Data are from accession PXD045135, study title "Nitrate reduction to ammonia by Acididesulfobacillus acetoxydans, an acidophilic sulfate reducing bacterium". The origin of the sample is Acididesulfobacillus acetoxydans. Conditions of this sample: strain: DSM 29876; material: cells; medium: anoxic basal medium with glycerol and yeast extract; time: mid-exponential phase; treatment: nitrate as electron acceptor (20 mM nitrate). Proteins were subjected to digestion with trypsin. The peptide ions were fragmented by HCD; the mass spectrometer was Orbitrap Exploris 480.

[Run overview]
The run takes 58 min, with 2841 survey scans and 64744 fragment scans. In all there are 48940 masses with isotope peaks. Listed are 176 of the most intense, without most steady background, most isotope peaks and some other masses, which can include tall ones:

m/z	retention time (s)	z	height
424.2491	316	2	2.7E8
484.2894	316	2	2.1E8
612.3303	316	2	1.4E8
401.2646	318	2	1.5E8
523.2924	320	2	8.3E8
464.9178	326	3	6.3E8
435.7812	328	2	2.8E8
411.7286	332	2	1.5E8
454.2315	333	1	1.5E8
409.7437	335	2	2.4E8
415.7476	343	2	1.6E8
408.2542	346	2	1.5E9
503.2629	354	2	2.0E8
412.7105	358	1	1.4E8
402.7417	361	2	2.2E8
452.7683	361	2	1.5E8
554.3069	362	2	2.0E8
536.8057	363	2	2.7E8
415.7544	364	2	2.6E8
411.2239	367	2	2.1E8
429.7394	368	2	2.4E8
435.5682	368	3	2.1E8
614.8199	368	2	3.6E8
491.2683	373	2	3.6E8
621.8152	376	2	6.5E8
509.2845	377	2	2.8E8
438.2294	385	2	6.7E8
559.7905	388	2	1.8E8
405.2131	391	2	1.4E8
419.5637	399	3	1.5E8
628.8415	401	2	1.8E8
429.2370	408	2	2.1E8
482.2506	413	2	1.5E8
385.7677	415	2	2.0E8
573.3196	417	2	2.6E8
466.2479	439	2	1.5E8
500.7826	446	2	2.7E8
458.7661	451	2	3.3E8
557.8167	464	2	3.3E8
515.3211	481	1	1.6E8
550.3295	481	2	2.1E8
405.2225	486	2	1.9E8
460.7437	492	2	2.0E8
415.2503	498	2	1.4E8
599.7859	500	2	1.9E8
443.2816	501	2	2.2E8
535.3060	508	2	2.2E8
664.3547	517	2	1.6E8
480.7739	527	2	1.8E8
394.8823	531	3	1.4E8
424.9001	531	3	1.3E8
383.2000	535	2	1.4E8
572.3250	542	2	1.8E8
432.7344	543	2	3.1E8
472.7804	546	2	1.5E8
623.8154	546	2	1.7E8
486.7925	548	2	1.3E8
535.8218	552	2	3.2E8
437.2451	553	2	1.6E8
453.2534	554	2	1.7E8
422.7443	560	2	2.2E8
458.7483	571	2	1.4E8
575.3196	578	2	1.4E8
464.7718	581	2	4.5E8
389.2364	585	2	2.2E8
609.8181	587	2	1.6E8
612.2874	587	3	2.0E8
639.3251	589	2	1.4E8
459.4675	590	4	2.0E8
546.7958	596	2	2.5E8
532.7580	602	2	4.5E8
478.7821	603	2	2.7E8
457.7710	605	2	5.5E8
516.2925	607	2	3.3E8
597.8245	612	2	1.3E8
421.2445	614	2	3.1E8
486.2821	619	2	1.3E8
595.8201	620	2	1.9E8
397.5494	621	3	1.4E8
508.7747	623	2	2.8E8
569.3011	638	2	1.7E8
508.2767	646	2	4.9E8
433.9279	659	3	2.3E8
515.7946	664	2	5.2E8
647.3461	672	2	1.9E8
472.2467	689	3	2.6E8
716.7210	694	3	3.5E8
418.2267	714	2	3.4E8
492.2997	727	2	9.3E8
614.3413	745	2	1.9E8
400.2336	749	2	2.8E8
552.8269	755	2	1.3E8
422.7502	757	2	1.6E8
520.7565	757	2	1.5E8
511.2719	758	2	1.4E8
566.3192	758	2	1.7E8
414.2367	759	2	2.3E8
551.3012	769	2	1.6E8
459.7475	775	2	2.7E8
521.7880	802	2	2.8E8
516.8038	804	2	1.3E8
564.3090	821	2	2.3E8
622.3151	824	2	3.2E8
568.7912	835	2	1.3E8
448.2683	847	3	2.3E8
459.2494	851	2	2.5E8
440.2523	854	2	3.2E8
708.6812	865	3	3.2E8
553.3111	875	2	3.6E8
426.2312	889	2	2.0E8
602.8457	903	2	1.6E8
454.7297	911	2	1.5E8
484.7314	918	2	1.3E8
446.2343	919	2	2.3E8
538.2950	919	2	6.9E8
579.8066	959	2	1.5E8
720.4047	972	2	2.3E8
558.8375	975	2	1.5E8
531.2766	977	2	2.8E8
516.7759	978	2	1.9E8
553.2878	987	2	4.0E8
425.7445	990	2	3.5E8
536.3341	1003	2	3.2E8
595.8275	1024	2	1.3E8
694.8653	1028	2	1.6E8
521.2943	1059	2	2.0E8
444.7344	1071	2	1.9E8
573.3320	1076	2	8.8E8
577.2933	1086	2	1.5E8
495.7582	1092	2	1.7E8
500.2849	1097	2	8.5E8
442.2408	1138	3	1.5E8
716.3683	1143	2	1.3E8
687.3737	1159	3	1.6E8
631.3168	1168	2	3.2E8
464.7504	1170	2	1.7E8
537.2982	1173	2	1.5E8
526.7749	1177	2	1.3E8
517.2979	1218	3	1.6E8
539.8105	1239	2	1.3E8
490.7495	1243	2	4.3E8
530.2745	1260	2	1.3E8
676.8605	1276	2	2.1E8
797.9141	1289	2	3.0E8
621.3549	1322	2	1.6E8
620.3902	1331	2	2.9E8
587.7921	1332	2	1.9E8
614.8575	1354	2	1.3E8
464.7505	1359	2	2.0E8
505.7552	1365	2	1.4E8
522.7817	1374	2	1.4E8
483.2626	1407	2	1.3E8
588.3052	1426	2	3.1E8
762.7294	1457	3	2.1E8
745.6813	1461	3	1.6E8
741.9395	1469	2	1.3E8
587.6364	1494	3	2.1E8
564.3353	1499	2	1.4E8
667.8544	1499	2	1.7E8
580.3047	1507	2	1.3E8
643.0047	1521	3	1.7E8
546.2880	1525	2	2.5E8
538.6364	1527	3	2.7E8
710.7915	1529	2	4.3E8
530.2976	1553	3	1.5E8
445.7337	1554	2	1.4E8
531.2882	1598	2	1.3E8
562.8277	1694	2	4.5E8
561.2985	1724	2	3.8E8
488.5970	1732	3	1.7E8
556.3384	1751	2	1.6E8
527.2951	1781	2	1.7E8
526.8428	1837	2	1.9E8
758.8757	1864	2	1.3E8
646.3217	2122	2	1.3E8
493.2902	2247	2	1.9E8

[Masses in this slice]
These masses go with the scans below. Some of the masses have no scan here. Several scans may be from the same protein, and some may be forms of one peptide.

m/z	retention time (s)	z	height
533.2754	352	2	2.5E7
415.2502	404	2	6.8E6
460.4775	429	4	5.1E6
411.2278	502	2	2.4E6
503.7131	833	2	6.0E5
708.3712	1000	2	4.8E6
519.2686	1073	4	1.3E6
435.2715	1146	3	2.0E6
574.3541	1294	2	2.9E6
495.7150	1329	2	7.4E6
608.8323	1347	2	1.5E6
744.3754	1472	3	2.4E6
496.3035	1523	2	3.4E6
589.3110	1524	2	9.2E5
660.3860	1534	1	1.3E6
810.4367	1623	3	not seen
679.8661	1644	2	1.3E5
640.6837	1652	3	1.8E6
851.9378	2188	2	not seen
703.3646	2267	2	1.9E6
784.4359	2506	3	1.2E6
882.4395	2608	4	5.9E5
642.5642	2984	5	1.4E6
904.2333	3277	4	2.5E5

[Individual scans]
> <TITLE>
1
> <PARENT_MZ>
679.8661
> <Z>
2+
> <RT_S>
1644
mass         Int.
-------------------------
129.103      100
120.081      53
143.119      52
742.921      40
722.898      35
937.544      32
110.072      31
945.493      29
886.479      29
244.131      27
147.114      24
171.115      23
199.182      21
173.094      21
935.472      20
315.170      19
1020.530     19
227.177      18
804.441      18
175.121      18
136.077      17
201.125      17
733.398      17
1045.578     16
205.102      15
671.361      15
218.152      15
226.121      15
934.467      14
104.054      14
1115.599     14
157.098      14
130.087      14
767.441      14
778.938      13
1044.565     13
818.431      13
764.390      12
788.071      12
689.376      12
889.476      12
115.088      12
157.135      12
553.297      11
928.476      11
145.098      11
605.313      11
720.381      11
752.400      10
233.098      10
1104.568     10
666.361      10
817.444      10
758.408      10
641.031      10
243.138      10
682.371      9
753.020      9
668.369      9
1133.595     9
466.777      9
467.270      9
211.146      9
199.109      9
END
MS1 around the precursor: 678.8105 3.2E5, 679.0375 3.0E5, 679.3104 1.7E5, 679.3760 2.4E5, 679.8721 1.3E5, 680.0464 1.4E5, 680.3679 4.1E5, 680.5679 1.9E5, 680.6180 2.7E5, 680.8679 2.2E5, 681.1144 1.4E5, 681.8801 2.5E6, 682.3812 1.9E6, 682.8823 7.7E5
Candidate peptides:
  TAAAVEDELAQLK | probable, 90%
Protein: PspA/IM30 family (DEACI_2451, A0A8S0WGD1)
Fragment ions: 147.11 = y1; 945.49 = y8; 1044.57 = y9; 1115.60 = y10; 173.09 = b2; 244.13 = b3; 315.17 = b4; 129.10 = y1-H2O; 130.09 = y1-NH3; 928.48 = y8-NH3; 226.12 = b3-H2O; 145.10 = a2; 671.36 = precursor-NH3^2

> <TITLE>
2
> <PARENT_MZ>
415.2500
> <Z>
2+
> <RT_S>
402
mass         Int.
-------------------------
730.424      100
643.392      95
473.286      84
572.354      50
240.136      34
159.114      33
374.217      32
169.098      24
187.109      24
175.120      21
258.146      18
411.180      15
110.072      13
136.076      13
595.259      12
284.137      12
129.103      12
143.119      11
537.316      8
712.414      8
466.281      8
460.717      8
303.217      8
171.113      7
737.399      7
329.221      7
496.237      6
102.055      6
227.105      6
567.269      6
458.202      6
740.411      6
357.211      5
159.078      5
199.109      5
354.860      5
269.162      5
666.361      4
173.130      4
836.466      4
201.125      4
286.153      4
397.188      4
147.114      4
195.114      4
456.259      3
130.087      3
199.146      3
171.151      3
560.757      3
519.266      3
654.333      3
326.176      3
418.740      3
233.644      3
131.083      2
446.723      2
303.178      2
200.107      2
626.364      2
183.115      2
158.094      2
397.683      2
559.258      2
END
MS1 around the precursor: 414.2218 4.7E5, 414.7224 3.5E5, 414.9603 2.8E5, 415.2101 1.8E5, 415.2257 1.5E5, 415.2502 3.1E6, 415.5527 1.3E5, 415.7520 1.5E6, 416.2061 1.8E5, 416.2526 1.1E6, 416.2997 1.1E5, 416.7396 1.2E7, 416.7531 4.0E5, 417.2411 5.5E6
Candidate peptides:
  VSAVVAQR | secure, 99%
Protein: Metal-sensitive transcriptional repressor (DEACI_2022, A0A8S0XCA2)
Fragment ions: 175.12 = y1; 303.18 = y2; 374.22 = y3; 473.29 = y4; 572.35 = y5; 643.39 = y6; 730.42 = y7; 187.11 = b2; 258.15 = b3; 357.21 = b4; 158.09 = y1-NH3; 286.15 = y2-NH3; 456.26 = y4-NH3; 626.36 = y6-NH3; 712.41 = y7-H2O; 169.10 = b2-H2O; 240.14 = b3-H2O; 159.11 = a2; 329.22 = a4; 131.08 = internal SA-CO; 143.12 = internal AV-CO; 159.08 = internal SA; 171.11 = internal AV; 171.15 = internal VV-CO; 199.15 = internal VV

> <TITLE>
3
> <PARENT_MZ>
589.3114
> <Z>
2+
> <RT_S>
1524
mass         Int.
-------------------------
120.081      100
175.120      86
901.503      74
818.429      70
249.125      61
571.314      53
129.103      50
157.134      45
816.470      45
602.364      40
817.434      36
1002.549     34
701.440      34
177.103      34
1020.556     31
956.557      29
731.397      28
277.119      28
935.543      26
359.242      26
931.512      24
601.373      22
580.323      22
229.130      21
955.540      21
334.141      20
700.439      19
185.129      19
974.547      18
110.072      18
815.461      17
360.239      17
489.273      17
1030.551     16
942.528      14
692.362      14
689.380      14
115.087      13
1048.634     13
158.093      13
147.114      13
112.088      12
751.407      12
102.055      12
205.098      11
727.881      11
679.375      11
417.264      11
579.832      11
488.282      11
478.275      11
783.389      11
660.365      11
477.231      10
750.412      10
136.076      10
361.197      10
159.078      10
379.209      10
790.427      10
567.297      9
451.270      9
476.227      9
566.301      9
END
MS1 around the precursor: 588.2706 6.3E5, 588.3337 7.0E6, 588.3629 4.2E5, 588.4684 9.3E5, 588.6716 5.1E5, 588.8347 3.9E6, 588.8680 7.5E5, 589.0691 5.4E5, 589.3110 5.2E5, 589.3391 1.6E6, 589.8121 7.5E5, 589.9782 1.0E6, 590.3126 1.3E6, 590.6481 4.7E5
Candidate peptides:
  FEGLEIENVK | secure, 99%
Protein: Thioredoxin reductase (DEACI_2033, A0A8S0Y3M4)
Fragment ions: 147.11 = y1; 489.27 = y4; 731.40 = y6; 901.50 = y8; 1030.55 = y9; 277.12 = b2; 334.14 = b3; 129.10 = y1-H2O; 249.13 = a2; 102.06 = imm E; 120.08 = imm F
Likely co-fragmented peptide: GFRDVLEIAR (2+, m/z 588.33): 175.12 = y1; 205.10 = b2; 359.24 = y3; 361.20 = b3; 476.23 = b4; 488.28 = y4; 601.37 = y5; 700.44 = y6; 815.46 = y7

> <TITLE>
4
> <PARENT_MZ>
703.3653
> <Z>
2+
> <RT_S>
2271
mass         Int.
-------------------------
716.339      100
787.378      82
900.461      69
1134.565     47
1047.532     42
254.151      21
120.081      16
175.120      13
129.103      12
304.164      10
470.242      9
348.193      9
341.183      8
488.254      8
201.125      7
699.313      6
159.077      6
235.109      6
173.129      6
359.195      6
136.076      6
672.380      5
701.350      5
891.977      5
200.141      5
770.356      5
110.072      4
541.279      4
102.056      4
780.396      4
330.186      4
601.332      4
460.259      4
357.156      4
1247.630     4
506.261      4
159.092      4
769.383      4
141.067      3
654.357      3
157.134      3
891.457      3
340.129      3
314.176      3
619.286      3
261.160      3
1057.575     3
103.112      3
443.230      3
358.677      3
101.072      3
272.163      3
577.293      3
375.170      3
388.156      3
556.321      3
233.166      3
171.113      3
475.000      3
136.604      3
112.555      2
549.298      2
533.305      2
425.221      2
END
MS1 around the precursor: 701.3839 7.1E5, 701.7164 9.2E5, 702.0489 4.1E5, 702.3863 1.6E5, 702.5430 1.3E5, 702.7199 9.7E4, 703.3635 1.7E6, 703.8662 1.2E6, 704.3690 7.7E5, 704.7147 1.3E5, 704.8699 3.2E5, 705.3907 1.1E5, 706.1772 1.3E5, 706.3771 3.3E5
Candidate peptides:
  GTLSFLAPWEER | secure, 99%
Protein: Conserved domain protein (DEACI_1079, A0A8S0XAX0)
Fragment ions: 175.12 = y1; 304.16 = y2; 619.29 = y4; 716.34 = y5; 787.38 = y6; 900.46 = y7; 1047.53 = y8; 1134.57 = y9; 159.08 = b2; 272.16 = b3; 359.20 = b4; 506.26 = b5; 699.31 = y5-NH3; 770.36 = y6-NH3; 141.07 = b2-H2O; 254.15 = b3-H2O; 341.18 = b4-H2O; 488.25 = b5-H2O; 601.33 = b6-H2O; 672.38 = b7-H2O; 173.13 = internal LS-CO; 201.13 = internal LS; 233.17 = internal FL-CO; 235.11 = internal SF; 261.16 = internal FL; 330.19 = internal LSF-H2O; 348.19 = internal LSF; 102.06 = imm E; 120.08 = imm F; 159.09 = imm W

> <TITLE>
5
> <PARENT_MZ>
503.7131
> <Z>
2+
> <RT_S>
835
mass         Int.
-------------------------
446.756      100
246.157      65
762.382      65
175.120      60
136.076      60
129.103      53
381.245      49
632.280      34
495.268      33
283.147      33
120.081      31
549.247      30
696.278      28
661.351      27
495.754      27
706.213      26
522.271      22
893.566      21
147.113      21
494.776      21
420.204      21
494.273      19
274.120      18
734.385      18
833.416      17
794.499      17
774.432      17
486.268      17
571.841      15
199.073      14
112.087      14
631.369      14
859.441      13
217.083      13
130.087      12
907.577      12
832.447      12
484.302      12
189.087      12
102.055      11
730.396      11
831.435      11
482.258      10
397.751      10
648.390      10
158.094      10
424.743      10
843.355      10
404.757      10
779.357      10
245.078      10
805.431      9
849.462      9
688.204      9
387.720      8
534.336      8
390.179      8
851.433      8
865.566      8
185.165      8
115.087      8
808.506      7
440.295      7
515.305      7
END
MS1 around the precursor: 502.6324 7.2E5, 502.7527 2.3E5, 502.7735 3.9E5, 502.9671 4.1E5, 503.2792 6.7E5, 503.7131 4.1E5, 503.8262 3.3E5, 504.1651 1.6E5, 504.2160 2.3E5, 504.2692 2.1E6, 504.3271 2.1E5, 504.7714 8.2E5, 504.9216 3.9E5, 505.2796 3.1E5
Candidate peptides:
  YFM(+15.99)EGMGR | secure, 99%
Protein: Methylase involved in ubiquinone/menaquinone biosynthesis (DEACI_1738, A0A8S0XZV2)
Fragment ions: 175.12 = y1; 420.20 = y4; 549.25 = y5; 696.28 = y6; 843.36 = y7; 158.09 = y1-NH3; 632.28 = y6-CH4SO; 779.36 = y7-CH4SO; 283.15 = a2; 102.06 = imm E; 112.09 = imm R-NH3; 120.08 = imm F; 136.08 = imm Y
Likely co-fragmented peptide: DTLRFEAR (2+, m/z 504.27): 217.08 = b2; 246.16 = y2; 486.27 = b4; 522.27 = y4; 762.38 = b6; 833.42 = b7

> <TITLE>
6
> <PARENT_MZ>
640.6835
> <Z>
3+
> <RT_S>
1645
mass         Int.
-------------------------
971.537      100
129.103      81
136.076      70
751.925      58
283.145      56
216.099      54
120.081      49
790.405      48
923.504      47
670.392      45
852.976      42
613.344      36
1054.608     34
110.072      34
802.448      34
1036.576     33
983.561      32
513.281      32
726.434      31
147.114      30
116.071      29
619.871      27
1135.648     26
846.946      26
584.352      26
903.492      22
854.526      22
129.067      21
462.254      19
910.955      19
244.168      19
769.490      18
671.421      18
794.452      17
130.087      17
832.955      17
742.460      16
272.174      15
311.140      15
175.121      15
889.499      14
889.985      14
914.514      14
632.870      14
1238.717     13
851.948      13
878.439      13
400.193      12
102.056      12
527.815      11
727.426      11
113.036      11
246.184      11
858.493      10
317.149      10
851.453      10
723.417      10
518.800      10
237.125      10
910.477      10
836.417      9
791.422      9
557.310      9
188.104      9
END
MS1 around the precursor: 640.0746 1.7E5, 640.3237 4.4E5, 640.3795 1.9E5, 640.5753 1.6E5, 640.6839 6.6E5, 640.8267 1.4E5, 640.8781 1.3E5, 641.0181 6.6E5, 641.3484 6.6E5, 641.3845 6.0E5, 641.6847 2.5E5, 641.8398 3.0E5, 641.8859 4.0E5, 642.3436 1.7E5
Candidate peptides:
  TNTTYTALAEKLNLNPR | secure, 99%
Protein: Methylase involved in ubiquinone/menaquinone biosynthesis (DEACI_1738, A0A8S0XZV2)
Fragment ions: 175.12 = y1; 272.17 = y2; 613.34 = y5; 726.43 = y6; 854.53 = y7; 983.56 = y8; 1054.61 = y9; 527.82 = y9^2; 584.35 = y10^2; 1238.72 = y11; 619.87 = y11^2; 670.39 = y12^2; 751.93 = y13^2; 802.45 = y14^2; 852.98 = y15^2; 216.10 = b2; 317.15 = b3; 518.80 = y9-H2O^2; 400.19 = b4-H2O; 188.10 = a2; 102.06 = imm E; 136.08 = imm Y

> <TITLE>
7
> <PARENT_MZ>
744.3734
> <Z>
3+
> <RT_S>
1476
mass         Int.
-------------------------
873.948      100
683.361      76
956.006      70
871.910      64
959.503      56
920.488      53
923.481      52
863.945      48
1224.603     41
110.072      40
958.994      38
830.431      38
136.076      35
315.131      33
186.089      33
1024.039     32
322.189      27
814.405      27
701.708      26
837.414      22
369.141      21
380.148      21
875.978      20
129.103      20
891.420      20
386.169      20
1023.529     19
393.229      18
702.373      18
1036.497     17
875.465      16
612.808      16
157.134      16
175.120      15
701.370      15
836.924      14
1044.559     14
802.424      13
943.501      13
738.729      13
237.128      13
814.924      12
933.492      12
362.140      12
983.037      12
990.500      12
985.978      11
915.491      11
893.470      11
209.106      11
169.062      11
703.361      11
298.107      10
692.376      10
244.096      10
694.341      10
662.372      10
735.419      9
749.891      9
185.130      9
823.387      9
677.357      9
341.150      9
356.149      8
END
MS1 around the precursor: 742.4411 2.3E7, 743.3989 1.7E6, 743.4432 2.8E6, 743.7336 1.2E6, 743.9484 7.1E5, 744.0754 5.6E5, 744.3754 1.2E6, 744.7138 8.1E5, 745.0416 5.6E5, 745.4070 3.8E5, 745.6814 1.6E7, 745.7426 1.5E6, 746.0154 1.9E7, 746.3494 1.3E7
Candidate peptides:
  ANEAVSGLSSRDPLGDIDRMK | probable, 90%
Protein: PspA/IM30 family (DEACI_2451, A0A8S0WGD1)
Fragment ions: 662.37 = y5; 1044.56 = y9; 830.43 = y15^2; 873.95 = y16^2; 923.48 = y17^2; 958.99 = y18^2; 1023.53 = y19^2; 186.09 = b2; 315.13 = b3; 386.17 = b4; 129.10 = y1-H2O; 169.06 = b2-NH3; 298.11 = b3-NH3; 369.14 = b4-NH3; 959.50 = y18^2+i; 1024.04 = y19^2+i

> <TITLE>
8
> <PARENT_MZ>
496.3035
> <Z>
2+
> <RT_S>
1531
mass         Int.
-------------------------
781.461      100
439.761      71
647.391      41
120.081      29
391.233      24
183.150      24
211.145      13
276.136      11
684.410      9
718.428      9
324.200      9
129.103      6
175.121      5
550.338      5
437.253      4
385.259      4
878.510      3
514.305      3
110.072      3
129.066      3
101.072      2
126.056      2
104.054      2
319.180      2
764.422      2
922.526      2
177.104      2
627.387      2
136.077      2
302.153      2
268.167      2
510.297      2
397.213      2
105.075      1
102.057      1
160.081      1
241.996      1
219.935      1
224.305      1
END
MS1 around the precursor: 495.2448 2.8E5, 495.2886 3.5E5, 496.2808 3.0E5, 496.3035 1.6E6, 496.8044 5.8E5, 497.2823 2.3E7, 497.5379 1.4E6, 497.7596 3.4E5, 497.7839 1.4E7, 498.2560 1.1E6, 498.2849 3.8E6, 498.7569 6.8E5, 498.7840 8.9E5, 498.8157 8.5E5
Candidate peptides:
  LPPGLELPR | secure, 99%
Protein: NH(3)-dependent NAD(+) synthetase (nadE, A0A8S0XAR9)
Fragment ions: 175.12 = y1; 385.26 = y3; 514.31 = y4; 627.39 = y5; 684.41 = y6; 781.46 = y7; 391.23 = y7^2; 878.51 = y8; 439.76 = y8^2; 211.15 = b2; 183.15 = a2; 268.17 = internal PGL; 397.21 = internal PGLE; 510.30 = internal PGLEL; 102.06 = imm E
Likely co-fragmented peptide: AGFAPLYVR (2+, m/z 497.28): 129.07 = b2; 276.14 = b3; 437.25 = y3; 550.34 = y4; 647.39 = y5; 718.43 = y6; 922.53 = y8

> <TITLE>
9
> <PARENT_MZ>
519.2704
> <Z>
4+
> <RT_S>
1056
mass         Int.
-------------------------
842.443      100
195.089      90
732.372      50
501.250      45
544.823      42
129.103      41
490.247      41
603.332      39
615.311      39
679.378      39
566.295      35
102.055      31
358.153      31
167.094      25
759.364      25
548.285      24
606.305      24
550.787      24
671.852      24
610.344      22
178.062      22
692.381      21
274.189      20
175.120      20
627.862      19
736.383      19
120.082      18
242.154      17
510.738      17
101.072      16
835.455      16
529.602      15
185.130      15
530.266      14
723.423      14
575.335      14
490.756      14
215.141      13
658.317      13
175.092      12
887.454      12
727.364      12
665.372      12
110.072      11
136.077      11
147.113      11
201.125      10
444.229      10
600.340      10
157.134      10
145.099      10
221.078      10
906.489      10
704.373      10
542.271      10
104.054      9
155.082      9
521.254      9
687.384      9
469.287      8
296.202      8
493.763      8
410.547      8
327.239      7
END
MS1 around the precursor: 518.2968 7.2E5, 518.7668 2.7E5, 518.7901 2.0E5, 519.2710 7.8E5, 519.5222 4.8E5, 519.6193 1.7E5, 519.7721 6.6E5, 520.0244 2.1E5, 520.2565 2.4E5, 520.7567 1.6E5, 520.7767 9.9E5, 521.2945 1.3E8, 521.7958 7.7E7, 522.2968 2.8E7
Candidate peptides:
  RFEGLEIENVKTHQMSR | secure, 99%
Protein: Thioredoxin reductase (DEACI_2033, A0A8S0Y3M4)
Fragment ions: 175.12 = y1; 521.25 = y4; 658.32 = y5; 759.36 = y6; 887.45 = y7; 444.23 = y7^2; 493.76 = y8^2; 550.79 = y9^2; 615.31 = y10^2; 410.55 = y10^3; 671.85 = y11^2; 736.38 = y12^2; 490.25 = b4; 603.33 = b5; 732.37 = b6; 542.27 = y9-NH3^2; 606.31 = y10-H2O^2; 727.36 = y12-H2O^2; 575.34 = a5; 101.07 = imm Q; 102.06 = imm E; 104.05 = imm M; 110.07 = imm H; 120.08 = imm F

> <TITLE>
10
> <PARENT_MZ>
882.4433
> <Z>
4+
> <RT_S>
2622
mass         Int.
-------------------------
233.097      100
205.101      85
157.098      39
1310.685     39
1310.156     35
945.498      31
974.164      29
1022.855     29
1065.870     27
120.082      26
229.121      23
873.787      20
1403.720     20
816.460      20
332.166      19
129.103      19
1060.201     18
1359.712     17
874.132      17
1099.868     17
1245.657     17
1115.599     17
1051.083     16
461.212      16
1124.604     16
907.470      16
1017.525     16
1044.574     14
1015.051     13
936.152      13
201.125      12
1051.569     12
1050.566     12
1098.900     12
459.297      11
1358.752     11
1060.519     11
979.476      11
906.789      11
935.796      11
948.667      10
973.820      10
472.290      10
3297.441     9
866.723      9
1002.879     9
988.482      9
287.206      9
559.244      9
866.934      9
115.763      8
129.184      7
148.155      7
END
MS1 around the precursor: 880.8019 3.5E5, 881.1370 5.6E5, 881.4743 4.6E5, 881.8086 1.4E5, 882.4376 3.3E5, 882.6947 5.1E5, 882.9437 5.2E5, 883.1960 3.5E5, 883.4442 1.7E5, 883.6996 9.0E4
Against scan 1, the neutral mass is about 2168.03 Da heavier. Shared peaks include scan 1's y8, y9 and y10.
Candidate peptides:
  TMVEFNSVEDQFADLEKGKTAAAVEDELAQLK | probable, 90%
Protein: PspA/IM30 family (DEACI_2451, A0A8S0WGD1)
Fragment ions: 459.30 = y4; 816.46 = y7; 945.50 = y8; 1044.57 = y9; 1115.60 = y10; 1358.75 = y13; 1015.05 = y19^2; 1050.57 = y20^2; 1245.66 = y23^2; 1310.16 = y24^2; 873.79 = y24^3; 1359.71 = y25^2; 906.79 = y25^3; 935.80 = y26^3; 973.82 = y27^3; 1022.86 = y28^3; 1065.87 = y29^3; 1098.90 = y30^3; 233.10 = b2; 332.17 = b3; 461.21 = b4; 129.10 = y1-H2O; 205.10 = a2; 201.13 = internal VE-CO; 229.12 = internal VE; 120.08 = imm F

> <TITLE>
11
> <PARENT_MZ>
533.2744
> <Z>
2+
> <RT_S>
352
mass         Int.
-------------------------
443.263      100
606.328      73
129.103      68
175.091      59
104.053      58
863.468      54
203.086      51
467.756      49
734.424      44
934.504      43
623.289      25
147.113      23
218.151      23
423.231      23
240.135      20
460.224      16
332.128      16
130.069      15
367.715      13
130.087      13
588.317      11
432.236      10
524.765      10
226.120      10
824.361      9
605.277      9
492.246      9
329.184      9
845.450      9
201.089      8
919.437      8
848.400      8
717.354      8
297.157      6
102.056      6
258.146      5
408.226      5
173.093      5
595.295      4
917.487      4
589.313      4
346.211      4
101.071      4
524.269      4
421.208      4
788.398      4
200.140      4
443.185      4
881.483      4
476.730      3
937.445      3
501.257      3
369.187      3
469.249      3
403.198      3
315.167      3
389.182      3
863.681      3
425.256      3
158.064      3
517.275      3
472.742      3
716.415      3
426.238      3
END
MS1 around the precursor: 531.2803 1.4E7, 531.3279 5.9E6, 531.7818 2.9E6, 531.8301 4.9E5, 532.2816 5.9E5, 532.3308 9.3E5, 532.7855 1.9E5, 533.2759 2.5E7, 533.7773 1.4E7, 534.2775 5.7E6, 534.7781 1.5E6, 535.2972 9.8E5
Candidate peptides:
  MAEKYPQAK | secure, 99%
Protein: Thioredoxin reductase (DEACI_2033, A0A8S0Y3M4)
Fragment ions: 147.11 = y1; 218.15 = y2; 346.21 = y3; 443.26 = y4; 606.33 = y5; 734.42 = y6; 367.72 = y6^2; 863.47 = y7; 432.24 = y7^2; 934.50 = y8; 467.76 = y8^2; 203.09 = b2; 332.13 = b3; 460.22 = b4; 623.29 = b5; 848.40 = b7; 919.44 = b8; 129.10 = y1-H2O; 130.09 = y1-NH3; 200.14 = y2-H2O; 329.18 = y3-NH3; 425.26 = y4-H2O; 426.24 = y4-NH3; 845.45 = y7-H2O; 423.23 = y7-H2O^2; 605.28 = b5-H2O; 175.09 = a2; 595.30 = a5; 524.27 = precursor-H2O^2; 524.77 = precursor-NH3^2; 173.09 = internal AE-CO; 201.09 = internal AE; 226.12 = internal PQ; 240.14 = internal EK-H2O; 258.15 = internal EK; 297.16 = internal PQA; 389.18 = internal YPQ; 403.20 = internal EKY-H2O; 421.21 = internal EKY; 492.25 = internal AEKY; 517.28 = internal KYPQ; 101.07 = imm Q; 102.06 = imm E; 104.05 = imm M

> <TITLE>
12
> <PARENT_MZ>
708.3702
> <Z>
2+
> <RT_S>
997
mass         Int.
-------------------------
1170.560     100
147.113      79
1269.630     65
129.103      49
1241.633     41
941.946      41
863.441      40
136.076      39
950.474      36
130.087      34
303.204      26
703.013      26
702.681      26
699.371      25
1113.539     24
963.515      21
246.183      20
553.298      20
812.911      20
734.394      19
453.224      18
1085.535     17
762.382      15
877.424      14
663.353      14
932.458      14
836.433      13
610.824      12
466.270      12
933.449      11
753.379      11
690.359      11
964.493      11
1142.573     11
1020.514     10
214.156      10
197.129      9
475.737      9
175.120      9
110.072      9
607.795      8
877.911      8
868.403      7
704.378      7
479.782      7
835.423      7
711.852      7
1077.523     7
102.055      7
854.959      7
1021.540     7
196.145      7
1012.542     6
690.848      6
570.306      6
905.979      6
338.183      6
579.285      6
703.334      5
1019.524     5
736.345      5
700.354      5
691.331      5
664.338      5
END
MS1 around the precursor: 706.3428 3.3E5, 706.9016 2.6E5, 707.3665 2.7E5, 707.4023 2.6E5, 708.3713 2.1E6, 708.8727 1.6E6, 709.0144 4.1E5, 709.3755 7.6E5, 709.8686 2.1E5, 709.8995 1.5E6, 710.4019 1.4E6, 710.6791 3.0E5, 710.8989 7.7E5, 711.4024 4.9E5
Candidate peptides:
  (-17.03)-QANRPLAESYGVK | secure, 99%
Protein: Thioredoxin reductase (DEACI_2033, A0A8S0Y3M4)
Fragment ions: 147.11 = y1; 246.18 = y2; 303.20 = y3; 466.27 = y4; 553.30 = y5; 753.38 = y7; 963.52 = y9; 453.22 = b4; 663.35 = b6; 734.39 = b7; 863.44 = b8; 950.47 = b9; 475.74 = b9^2; 1113.54 = b10; 1170.56 = b11; 1269.63 = b12; 129.10 = y1-H2O; 130.09 = y1-NH3; 664.34 = y6-H2O; 736.35 = y7-NH3; 932.46 = b9-H2O; 933.45 = b9-NH3; 1085.54 = a10; 1241.63 = a12; 699.37 = precursor-H2O^2; 102.06 = imm E; 136.08 = imm Y

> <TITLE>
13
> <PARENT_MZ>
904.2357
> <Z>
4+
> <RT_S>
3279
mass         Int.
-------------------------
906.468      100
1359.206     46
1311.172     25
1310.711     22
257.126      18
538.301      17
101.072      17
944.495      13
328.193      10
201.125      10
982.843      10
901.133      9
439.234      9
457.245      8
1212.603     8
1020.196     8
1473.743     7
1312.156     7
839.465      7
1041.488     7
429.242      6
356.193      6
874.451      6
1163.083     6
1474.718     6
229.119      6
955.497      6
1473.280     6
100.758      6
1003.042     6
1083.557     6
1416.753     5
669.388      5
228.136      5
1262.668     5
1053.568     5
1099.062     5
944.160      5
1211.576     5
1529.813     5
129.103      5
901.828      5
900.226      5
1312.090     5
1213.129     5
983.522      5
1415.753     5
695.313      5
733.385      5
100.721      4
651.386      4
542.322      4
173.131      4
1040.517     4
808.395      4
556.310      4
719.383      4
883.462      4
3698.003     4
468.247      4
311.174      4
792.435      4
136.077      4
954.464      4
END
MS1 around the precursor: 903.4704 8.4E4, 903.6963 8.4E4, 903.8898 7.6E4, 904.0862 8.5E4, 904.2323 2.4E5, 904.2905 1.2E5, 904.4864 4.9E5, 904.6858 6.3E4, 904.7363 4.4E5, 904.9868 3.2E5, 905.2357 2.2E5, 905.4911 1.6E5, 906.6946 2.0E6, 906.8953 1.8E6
Candidate peptides:
  GAQVTVLDLPPVVELMGERAEKAGITMISGDFNR | probable, 90%
Protein: Methylase involved in ubiquinone/menaquinone biosynthesis (DEACI_1738, A0A8S0XZV2)
Fragment ions: 695.31 = y6; 808.40 = y7; 883.46 = y16^2; 1163.08 = y21^2; 1212.60 = y22^2; 1359.21 = y25^2; 906.47 = y25^3; 1415.75 = y26^2; 944.16 = y26^3; 1529.81 = y28^2; 1020.20 = y28^3; 257.13 = b3; 356.19 = b4; 457.25 = b5; 556.31 = b6; 669.39 = b7; 1003.04 = b19^2; 874.45 = y16-H2O^2; 439.23 = b5-H2O; 538.30 = b6-H2O; 651.39 = b7-H2O; 101.07 = a2; 173.13 = internal VT-CO; 201.13 = internal VT; 228.14 = internal QV; 229.12 = internal LD; 944.50 = y26^3+i

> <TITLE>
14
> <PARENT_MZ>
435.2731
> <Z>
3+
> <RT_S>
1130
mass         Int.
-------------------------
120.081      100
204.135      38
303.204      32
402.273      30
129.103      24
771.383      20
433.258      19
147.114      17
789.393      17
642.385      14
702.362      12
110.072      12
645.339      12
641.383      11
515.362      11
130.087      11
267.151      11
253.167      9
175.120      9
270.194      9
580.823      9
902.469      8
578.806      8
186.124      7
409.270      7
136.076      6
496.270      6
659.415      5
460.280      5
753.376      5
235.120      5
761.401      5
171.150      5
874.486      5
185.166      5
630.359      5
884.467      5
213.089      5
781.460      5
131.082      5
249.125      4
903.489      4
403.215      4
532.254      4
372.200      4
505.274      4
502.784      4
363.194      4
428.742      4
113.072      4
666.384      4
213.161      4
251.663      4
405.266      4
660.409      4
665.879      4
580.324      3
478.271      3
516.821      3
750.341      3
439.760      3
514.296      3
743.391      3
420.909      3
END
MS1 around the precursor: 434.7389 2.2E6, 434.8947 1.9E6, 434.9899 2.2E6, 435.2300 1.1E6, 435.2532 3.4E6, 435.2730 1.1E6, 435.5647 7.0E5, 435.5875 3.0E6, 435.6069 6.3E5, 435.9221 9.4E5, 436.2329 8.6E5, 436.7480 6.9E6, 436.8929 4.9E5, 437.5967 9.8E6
Against scan 8, the neutral mass is about 312.21 Da heavier. Recurring here: that scan's y1, y4, y7 and y8^2.
Candidate peptides:
  RRLPPGLELPR | probable, 90%
Protein: NH(3)-dependent NAD(+) synthetase (nadE, A0A8S0XAR9)
Fragment ions: 175.12 = y1; 514.30 = y4; 781.46 = y7; 439.76 = y8^2; 460.28 = b8^2; 516.82 = b9^2; 409.27 = b3-NH3; 659.42 = b6-H2O
Likely co-fragmented peptide: LRYPDGSLVVGK (3+, m/z 435.25): 147.11 = y1; 204.14 = y2; 270.19 = b2; 303.20 = y3; 402.27 = y4; 433.26 = b3; 645.34 = b5; 702.36 = b6; 789.39 = b7

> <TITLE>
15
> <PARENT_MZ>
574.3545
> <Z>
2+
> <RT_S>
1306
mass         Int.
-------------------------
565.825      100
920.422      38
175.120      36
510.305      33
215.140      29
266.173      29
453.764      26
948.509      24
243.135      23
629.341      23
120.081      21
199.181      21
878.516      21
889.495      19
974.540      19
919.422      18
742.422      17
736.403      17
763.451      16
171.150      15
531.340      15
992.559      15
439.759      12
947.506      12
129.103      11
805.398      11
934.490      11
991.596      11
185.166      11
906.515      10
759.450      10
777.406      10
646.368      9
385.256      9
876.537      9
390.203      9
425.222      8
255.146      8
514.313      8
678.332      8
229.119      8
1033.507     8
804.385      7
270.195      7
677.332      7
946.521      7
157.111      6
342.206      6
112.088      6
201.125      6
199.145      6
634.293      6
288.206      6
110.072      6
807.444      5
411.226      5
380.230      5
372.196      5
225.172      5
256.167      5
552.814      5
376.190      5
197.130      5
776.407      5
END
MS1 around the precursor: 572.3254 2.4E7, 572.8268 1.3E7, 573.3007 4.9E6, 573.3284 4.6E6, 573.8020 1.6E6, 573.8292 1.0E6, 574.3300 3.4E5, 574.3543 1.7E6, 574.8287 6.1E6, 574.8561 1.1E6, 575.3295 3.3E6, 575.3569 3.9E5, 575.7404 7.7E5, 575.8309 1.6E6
Against scan 8, the neutral mass is about 156.10 Da heavier. The peaks in common include scan 8's y1, y3, y8 and y8^2.
Candidate peptides:
  RLPPGLELPR | probable, 90%
Protein: NH(3)-dependent NAD(+) synthetase (nadE, A0A8S0XAR9)
Fragment ions: 175.12 = y1; 385.26 = y3; 878.52 = y8; 439.76 = y8^2; 991.60 = y9; 270.20 = b2; 763.45 = b7; 876.54 = b8; 157.11 = y1-H2O; 255.15 = y2-NH3; 112.09 = imm R-NH3

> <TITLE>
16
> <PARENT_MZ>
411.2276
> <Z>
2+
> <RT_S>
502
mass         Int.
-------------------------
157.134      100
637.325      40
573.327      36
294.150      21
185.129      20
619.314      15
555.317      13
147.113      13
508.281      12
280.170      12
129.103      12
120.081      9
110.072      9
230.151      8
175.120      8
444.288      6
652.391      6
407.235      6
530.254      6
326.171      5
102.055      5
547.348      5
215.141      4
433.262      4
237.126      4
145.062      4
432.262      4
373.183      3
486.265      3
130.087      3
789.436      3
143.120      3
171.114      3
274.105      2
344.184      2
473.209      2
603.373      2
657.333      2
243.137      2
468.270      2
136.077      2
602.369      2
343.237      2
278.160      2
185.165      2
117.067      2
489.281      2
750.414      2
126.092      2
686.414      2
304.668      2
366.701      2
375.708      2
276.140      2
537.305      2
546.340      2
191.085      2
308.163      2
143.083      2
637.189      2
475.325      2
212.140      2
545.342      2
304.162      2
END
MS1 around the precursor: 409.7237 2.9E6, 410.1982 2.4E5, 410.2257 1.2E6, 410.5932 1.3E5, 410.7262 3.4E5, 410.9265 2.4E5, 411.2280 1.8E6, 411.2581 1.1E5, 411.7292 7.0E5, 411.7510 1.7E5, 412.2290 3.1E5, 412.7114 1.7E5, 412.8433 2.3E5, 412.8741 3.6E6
Candidate peptides:
  AIETIM(+15.99)K | probable, 95%
Protein: Metal-sensitive transcriptional repressor (DEACI_2022, A0A8S0XCA2)
Fragment ions: 147.11 = y1; 294.15 = y2; 407.24 = y3; 508.28 = y4; 637.33 = y5; 750.41 = y6; 375.71 = y6^2; 185.13 = b2; 129.10 = y1-H2O; 130.09 = y1-NH3; 230.15 = y2-CH4SO; 276.14 = y2-H2O; 343.24 = y3-CH4SO; 573.33 = y5-CH4SO; 619.31 = y5-H2O; 686.41 = y6-CH4SO; 366.70 = y6-H2O^2; 657.33 = b6-H2O; 157.13 = a2; 215.14 = internal TI; 243.14 = internal IE; 326.17 = internal IET-H2O; 344.18 = internal IET; 102.06 = imm E

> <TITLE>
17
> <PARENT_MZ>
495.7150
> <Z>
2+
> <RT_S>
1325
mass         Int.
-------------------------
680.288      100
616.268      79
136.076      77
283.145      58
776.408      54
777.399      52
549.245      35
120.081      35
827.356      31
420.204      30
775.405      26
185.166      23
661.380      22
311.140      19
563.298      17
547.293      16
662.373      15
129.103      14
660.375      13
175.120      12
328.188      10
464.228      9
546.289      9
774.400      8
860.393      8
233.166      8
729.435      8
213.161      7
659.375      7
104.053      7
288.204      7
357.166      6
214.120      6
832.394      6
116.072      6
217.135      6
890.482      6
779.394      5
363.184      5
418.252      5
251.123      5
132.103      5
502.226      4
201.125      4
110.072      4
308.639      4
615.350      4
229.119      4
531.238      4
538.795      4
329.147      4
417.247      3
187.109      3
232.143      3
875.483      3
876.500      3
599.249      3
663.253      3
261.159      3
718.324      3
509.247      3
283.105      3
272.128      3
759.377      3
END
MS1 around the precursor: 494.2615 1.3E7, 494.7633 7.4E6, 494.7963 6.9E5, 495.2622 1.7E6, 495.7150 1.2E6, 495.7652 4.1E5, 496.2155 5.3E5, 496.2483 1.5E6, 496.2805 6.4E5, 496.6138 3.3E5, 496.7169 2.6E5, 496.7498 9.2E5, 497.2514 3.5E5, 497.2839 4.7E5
Relative to scan 5, this peptide measures about 16.00 Da lighter. The peaks in common include scan 5's y1, y4 and y5. Shifted by that mass: that scan's y6 to 680.29, y7 to 827.36.
Candidate peptides:
  YFMEGMGR | secure, 99%
Protein: Methylase involved in ubiquinone/menaquinone biosynthesis (DEACI_1738, A0A8S0XZV2)
Fragment ions: 175.12 = y1; 232.14 = y2; 363.18 = y3; 420.20 = y4; 549.25 = y5; 680.29 = y6; 827.36 = y7; 311.14 = b2; 531.24 = y5-H2O; 283.15 = a2; 104.05 = imm M; 120.08 = imm F; 136.08 = imm Y
Likely co-fragmented peptide: GGVDLEELR (2+, m/z 494.26): 214.12 = b3; 288.20 = y2; 329.15 = b4; 417.25 = y3; 546.29 = y4; 659.38 = y5; 774.40 = y6

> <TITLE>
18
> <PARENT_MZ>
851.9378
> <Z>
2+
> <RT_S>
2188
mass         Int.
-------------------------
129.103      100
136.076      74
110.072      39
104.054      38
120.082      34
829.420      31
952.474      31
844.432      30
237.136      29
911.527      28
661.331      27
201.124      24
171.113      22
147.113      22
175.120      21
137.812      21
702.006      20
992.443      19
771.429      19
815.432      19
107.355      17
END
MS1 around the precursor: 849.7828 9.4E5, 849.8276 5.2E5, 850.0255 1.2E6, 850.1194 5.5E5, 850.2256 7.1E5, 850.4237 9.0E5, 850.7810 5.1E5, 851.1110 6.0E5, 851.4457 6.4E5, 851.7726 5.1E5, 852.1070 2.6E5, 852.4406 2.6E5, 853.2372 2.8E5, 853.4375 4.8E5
Candidate peptides: no confident match

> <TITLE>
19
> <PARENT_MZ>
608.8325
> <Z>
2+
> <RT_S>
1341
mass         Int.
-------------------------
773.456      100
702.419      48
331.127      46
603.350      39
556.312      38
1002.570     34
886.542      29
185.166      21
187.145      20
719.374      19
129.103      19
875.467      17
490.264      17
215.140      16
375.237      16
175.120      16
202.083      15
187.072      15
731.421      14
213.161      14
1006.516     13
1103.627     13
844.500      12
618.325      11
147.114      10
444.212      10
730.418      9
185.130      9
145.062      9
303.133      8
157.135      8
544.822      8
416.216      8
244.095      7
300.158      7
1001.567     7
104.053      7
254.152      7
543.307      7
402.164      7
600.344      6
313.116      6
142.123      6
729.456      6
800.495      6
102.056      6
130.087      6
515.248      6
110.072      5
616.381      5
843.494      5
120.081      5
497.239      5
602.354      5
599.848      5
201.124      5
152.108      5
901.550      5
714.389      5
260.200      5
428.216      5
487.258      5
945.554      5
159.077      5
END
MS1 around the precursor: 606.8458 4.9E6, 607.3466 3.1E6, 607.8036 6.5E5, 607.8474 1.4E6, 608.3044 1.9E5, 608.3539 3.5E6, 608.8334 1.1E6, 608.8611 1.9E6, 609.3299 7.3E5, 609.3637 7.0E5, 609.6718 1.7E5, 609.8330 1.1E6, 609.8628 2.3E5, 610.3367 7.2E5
Candidate peptides:
  SGGEIAVIDTVR | secure, 99%
Protein: Methylase involved in ubiquinone/menaquinone biosynthesis (DEACI_1738, A0A8S0XZV2)
Fragment ions: 175.12 = y1; 375.24 = y3; 490.26 = y4; 603.35 = y5; 702.42 = y6; 773.46 = y7; 886.54 = y8; 145.06 = b2; 202.08 = b3; 331.13 = b4; 444.21 = b5; 515.25 = b6; 556.31 = y11-H2O^2; 313.12 = b4-H2O; 497.24 = b6-H2O; 303.13 = a4; 416.22 = a5; 157.14 = internal IA-CO; 159.08 = internal GE-CO; 185.13 = internal IA; 185.17 = internal VI-CO; 187.07 = internal GE; 201.12 = internal TV; 213.16 = internal VI; 244.10 = internal GGE; 300.16 = internal GEI; 102.06 = imm E

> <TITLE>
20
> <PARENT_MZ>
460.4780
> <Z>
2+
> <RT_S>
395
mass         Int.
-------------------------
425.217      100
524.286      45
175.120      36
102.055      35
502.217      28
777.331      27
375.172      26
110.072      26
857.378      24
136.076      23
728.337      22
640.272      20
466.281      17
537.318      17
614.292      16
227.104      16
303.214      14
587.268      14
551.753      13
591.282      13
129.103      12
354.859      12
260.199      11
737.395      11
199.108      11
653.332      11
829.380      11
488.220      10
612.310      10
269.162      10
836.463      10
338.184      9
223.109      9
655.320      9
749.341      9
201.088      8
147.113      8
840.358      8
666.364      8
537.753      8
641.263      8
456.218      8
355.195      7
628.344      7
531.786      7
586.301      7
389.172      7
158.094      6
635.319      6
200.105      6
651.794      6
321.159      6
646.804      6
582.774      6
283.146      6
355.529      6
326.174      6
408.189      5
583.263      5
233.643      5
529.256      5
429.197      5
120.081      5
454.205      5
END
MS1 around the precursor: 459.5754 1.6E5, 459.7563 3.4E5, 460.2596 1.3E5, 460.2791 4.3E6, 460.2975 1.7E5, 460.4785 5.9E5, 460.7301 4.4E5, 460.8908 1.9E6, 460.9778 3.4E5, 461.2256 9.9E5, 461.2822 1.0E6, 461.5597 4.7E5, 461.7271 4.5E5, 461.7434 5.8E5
Candidate peptides: not identified
Part of the spectrum fits: AQREENEVSYR (3+, m/z 460.89): 175.12 = y1; 338.18 = y2; 425.22 = y3; 524.29 = y4; 614.29 = b5; 728.34 = b6; 857.38 = b7

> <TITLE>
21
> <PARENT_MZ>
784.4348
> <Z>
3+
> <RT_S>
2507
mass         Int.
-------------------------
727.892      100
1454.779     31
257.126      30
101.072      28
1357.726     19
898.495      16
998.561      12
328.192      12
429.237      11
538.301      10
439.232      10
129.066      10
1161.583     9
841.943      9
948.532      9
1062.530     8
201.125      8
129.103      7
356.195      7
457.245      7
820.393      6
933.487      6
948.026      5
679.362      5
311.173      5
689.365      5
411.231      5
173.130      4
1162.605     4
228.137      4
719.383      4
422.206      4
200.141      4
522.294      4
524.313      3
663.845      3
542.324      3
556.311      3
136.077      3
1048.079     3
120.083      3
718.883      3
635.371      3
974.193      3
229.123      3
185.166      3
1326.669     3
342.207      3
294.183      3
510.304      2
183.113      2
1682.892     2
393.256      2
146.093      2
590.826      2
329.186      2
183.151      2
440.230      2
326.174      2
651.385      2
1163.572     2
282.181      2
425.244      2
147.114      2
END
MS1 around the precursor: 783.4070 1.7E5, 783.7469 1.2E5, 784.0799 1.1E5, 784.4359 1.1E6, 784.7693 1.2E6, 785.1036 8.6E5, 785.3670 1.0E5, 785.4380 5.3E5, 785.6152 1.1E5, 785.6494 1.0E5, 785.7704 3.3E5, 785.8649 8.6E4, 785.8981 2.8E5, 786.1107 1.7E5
Against scan 13, the neutral mass is about 1262.63 Da lighter. Shared peaks include that scan's b3, b4, b5 and b6. Shifted by that mass, divided by the ion's charge: that scan's y25^2 to 727.89 (y13^2 here), y28^2 to 898.50 (y16^2 here).
Candidate peptides:
  GAQVTVLDLPPVVELMGERAEK | secure, 99%
Protein: Methylase involved in ubiquinone/menaquinone biosynthesis (DEACI_1738, A0A8S0XZV2)
Fragment ions: 147.11 = y1; 689.37 = y6; 820.39 = y7; 933.49 = y8; 1062.53 = y9; 1161.58 = y10; 1357.73 = y12; 679.36 = y12^2; 1454.78 = y13; 727.89 = y13^2; 1682.89 = y15; 841.94 = y15^2; 898.50 = y16^2; 948.03 = y17^2; 998.56 = y18^2; 1048.08 = y19^2; 129.07 = b2; 257.13 = b3; 356.20 = b4; 457.25 = b5; 556.31 = b6; 129.10 = y1-H2O; 329.19 = y3-H2O; 718.88 = y13-H2O^2; 719.38 = y13-NH3^2; 439.23 = b5-H2O; 538.30 = b6-H2O; 651.39 = b7-H2O; 101.07 = a2; 173.13 = internal VT-CO; 183.11 = internal VT-H2O; 200.14 = internal QV-CO; 201.13 = internal VT; 228.14 = internal QV; 294.18 = internal PPV; 326.17 = internal DLP; 342.21 = internal LDL; 425.24 = internal PVVE; 429.24 = internal TVLD; 522.29 = internal PPVVE; 948.53 = y17^2+i

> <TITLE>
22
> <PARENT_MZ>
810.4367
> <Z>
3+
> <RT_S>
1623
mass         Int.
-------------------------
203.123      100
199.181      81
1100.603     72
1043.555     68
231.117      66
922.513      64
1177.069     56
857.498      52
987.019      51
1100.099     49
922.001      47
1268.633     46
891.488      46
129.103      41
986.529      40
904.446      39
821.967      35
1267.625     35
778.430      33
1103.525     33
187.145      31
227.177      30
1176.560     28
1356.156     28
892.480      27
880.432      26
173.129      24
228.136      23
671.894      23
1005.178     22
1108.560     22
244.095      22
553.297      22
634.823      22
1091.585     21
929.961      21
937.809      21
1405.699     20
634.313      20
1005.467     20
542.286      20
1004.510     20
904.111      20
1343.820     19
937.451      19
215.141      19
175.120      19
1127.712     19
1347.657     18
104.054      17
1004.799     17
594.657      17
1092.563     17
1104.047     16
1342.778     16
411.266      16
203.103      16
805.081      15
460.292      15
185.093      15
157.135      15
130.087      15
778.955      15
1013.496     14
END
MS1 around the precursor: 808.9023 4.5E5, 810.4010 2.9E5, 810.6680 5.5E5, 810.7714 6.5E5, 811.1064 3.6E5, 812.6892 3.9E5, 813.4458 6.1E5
Candidate peptides:
  MVLNEEASNVSQGQKQLLTIAR | probable, 90%
Protein: ABC transporter (DEACI_0864, A0A8S0WEK1)
Fragment ions: 175.12 = y1; 460.29 = y4; 1342.78 = y12; 671.89 = y12^2; 821.97 = y15^2; 857.50 = y16^2; 922.00 = y17^2; 986.53 = y18^2; 1043.56 = y19^2; 1100.10 = y20^2; 231.12 = b2; 1092.56 = b20^2; 1091.59 = y20-NH3^2; 203.12 = a2; 104.05 = imm M; 1100.60 = y20^2+i

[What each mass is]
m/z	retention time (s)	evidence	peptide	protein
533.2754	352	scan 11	MAEKYPQAK	Thioredoxin reductase (A0A8S0Y3M4)
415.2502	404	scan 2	VSAVVAQR	Metal-sensitive transcriptional repressor (A0A8S0XCA2)
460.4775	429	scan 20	unknown	-
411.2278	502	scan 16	AIETIM(+15.99)K	Metal-sensitive transcriptional repressor (A0A8S0XCA2)
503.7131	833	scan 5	YFM(+15.99)EGMGR	Methylase involved in ubiquinone/menaquinone biosynthesis (A0A8S0XZV2)
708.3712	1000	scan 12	(-17.03)-QANRPLAESYGVK	Thioredoxin reductase (A0A8S0Y3M4)
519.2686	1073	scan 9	RFEGLEIENVKTHQMSR	Thioredoxin reductase (A0A8S0Y3M4)
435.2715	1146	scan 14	RRLPPGLELPR	nadE
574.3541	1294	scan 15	RLPPGLELPR	nadE
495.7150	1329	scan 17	YFMEGMGR	Methylase involved in ubiquinone/menaquinone biosynthesis (A0A8S0XZV2)
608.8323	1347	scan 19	SGGEIAVIDTVR	Methylase involved in ubiquinone/menaquinone biosynthesis (A0A8S0XZV2)
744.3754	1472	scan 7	ANEAVSGLSSRDPLGDIDRMK	PspA/IM30 family (A0A8S0WGD1)
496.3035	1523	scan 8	LPPGLELPR	nadE
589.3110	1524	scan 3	FEGLEIENVK	Thioredoxin reductase (A0A8S0Y3M4)
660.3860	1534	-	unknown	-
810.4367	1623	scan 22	MVLNEEASNVSQGQKQLLTIAR	ABC transporter (A0A8S0WEK1)
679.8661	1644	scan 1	TAAAVEDELAQLK	PspA/IM30 family (A0A8S0WGD1)
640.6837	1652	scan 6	TNTTYTALAEKLNLNPR	Methylase involved in ubiquinone/menaquinone biosynthesis (A0A8S0XZV2)
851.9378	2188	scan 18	unknown	-
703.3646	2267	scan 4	GTLSFLAPWEER	Conserved domain protein (A0A8S0XAX0)
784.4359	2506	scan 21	GAQVTVLDLPPVVELMGERAEK	Methylase involved in ubiquinone/menaquinone biosynthesis (A0A8S0XZV2)
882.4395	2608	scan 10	TMVEFNSVEDQFADLEKGKTAAAVEDELAQLK	PspA/IM30 family (A0A8S0WGD1)
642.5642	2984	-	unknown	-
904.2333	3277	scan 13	GAQVTVLDLPPVVELMGERAEKAGITMISGDFNR	Methylase involved in ubiquinone/menaquinone biosynthesis (A0A8S0XZV2)

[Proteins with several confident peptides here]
- Scans 1, 7 and 10: 3 peptides of PspA/IM30 family (DEACI_2451, A0A8S0WGD1). These scans cover residues 166-186 and 201-232 of its 239 residues.
- Scans 2 and 16: 2 peptides of Metal-sensitive transcriptional repressor (DEACI_2022, A0A8S0XCA2). These scans cover residues 53-60 and 83-89 of its 92 residues.
- Scans 3, 9, 11 and 12: 4 peptides of Thioredoxin reductase (DEACI_2033, A0A8S0Y3M4). These scans cover residues 44-52, 59-71 and 328-344 of its 427 residues.
- Scans 5, 6, 13, 17, 19 and 21: 5 peptides of Methylase involved in ubiquinone/menaquinone biosynthesis (DEACI_1738, A0A8S0XZV2). These scans cover residues 30-46, 125-132, 173-206 and 243-254 of its 310 residues.
- Scans 8, 14 and 15: 3 peptides of NH(3)-dependent NAD(+) synthetase (nadE, A0A8S0XAR9). These scans cover residues 242-252 of its 257 residues.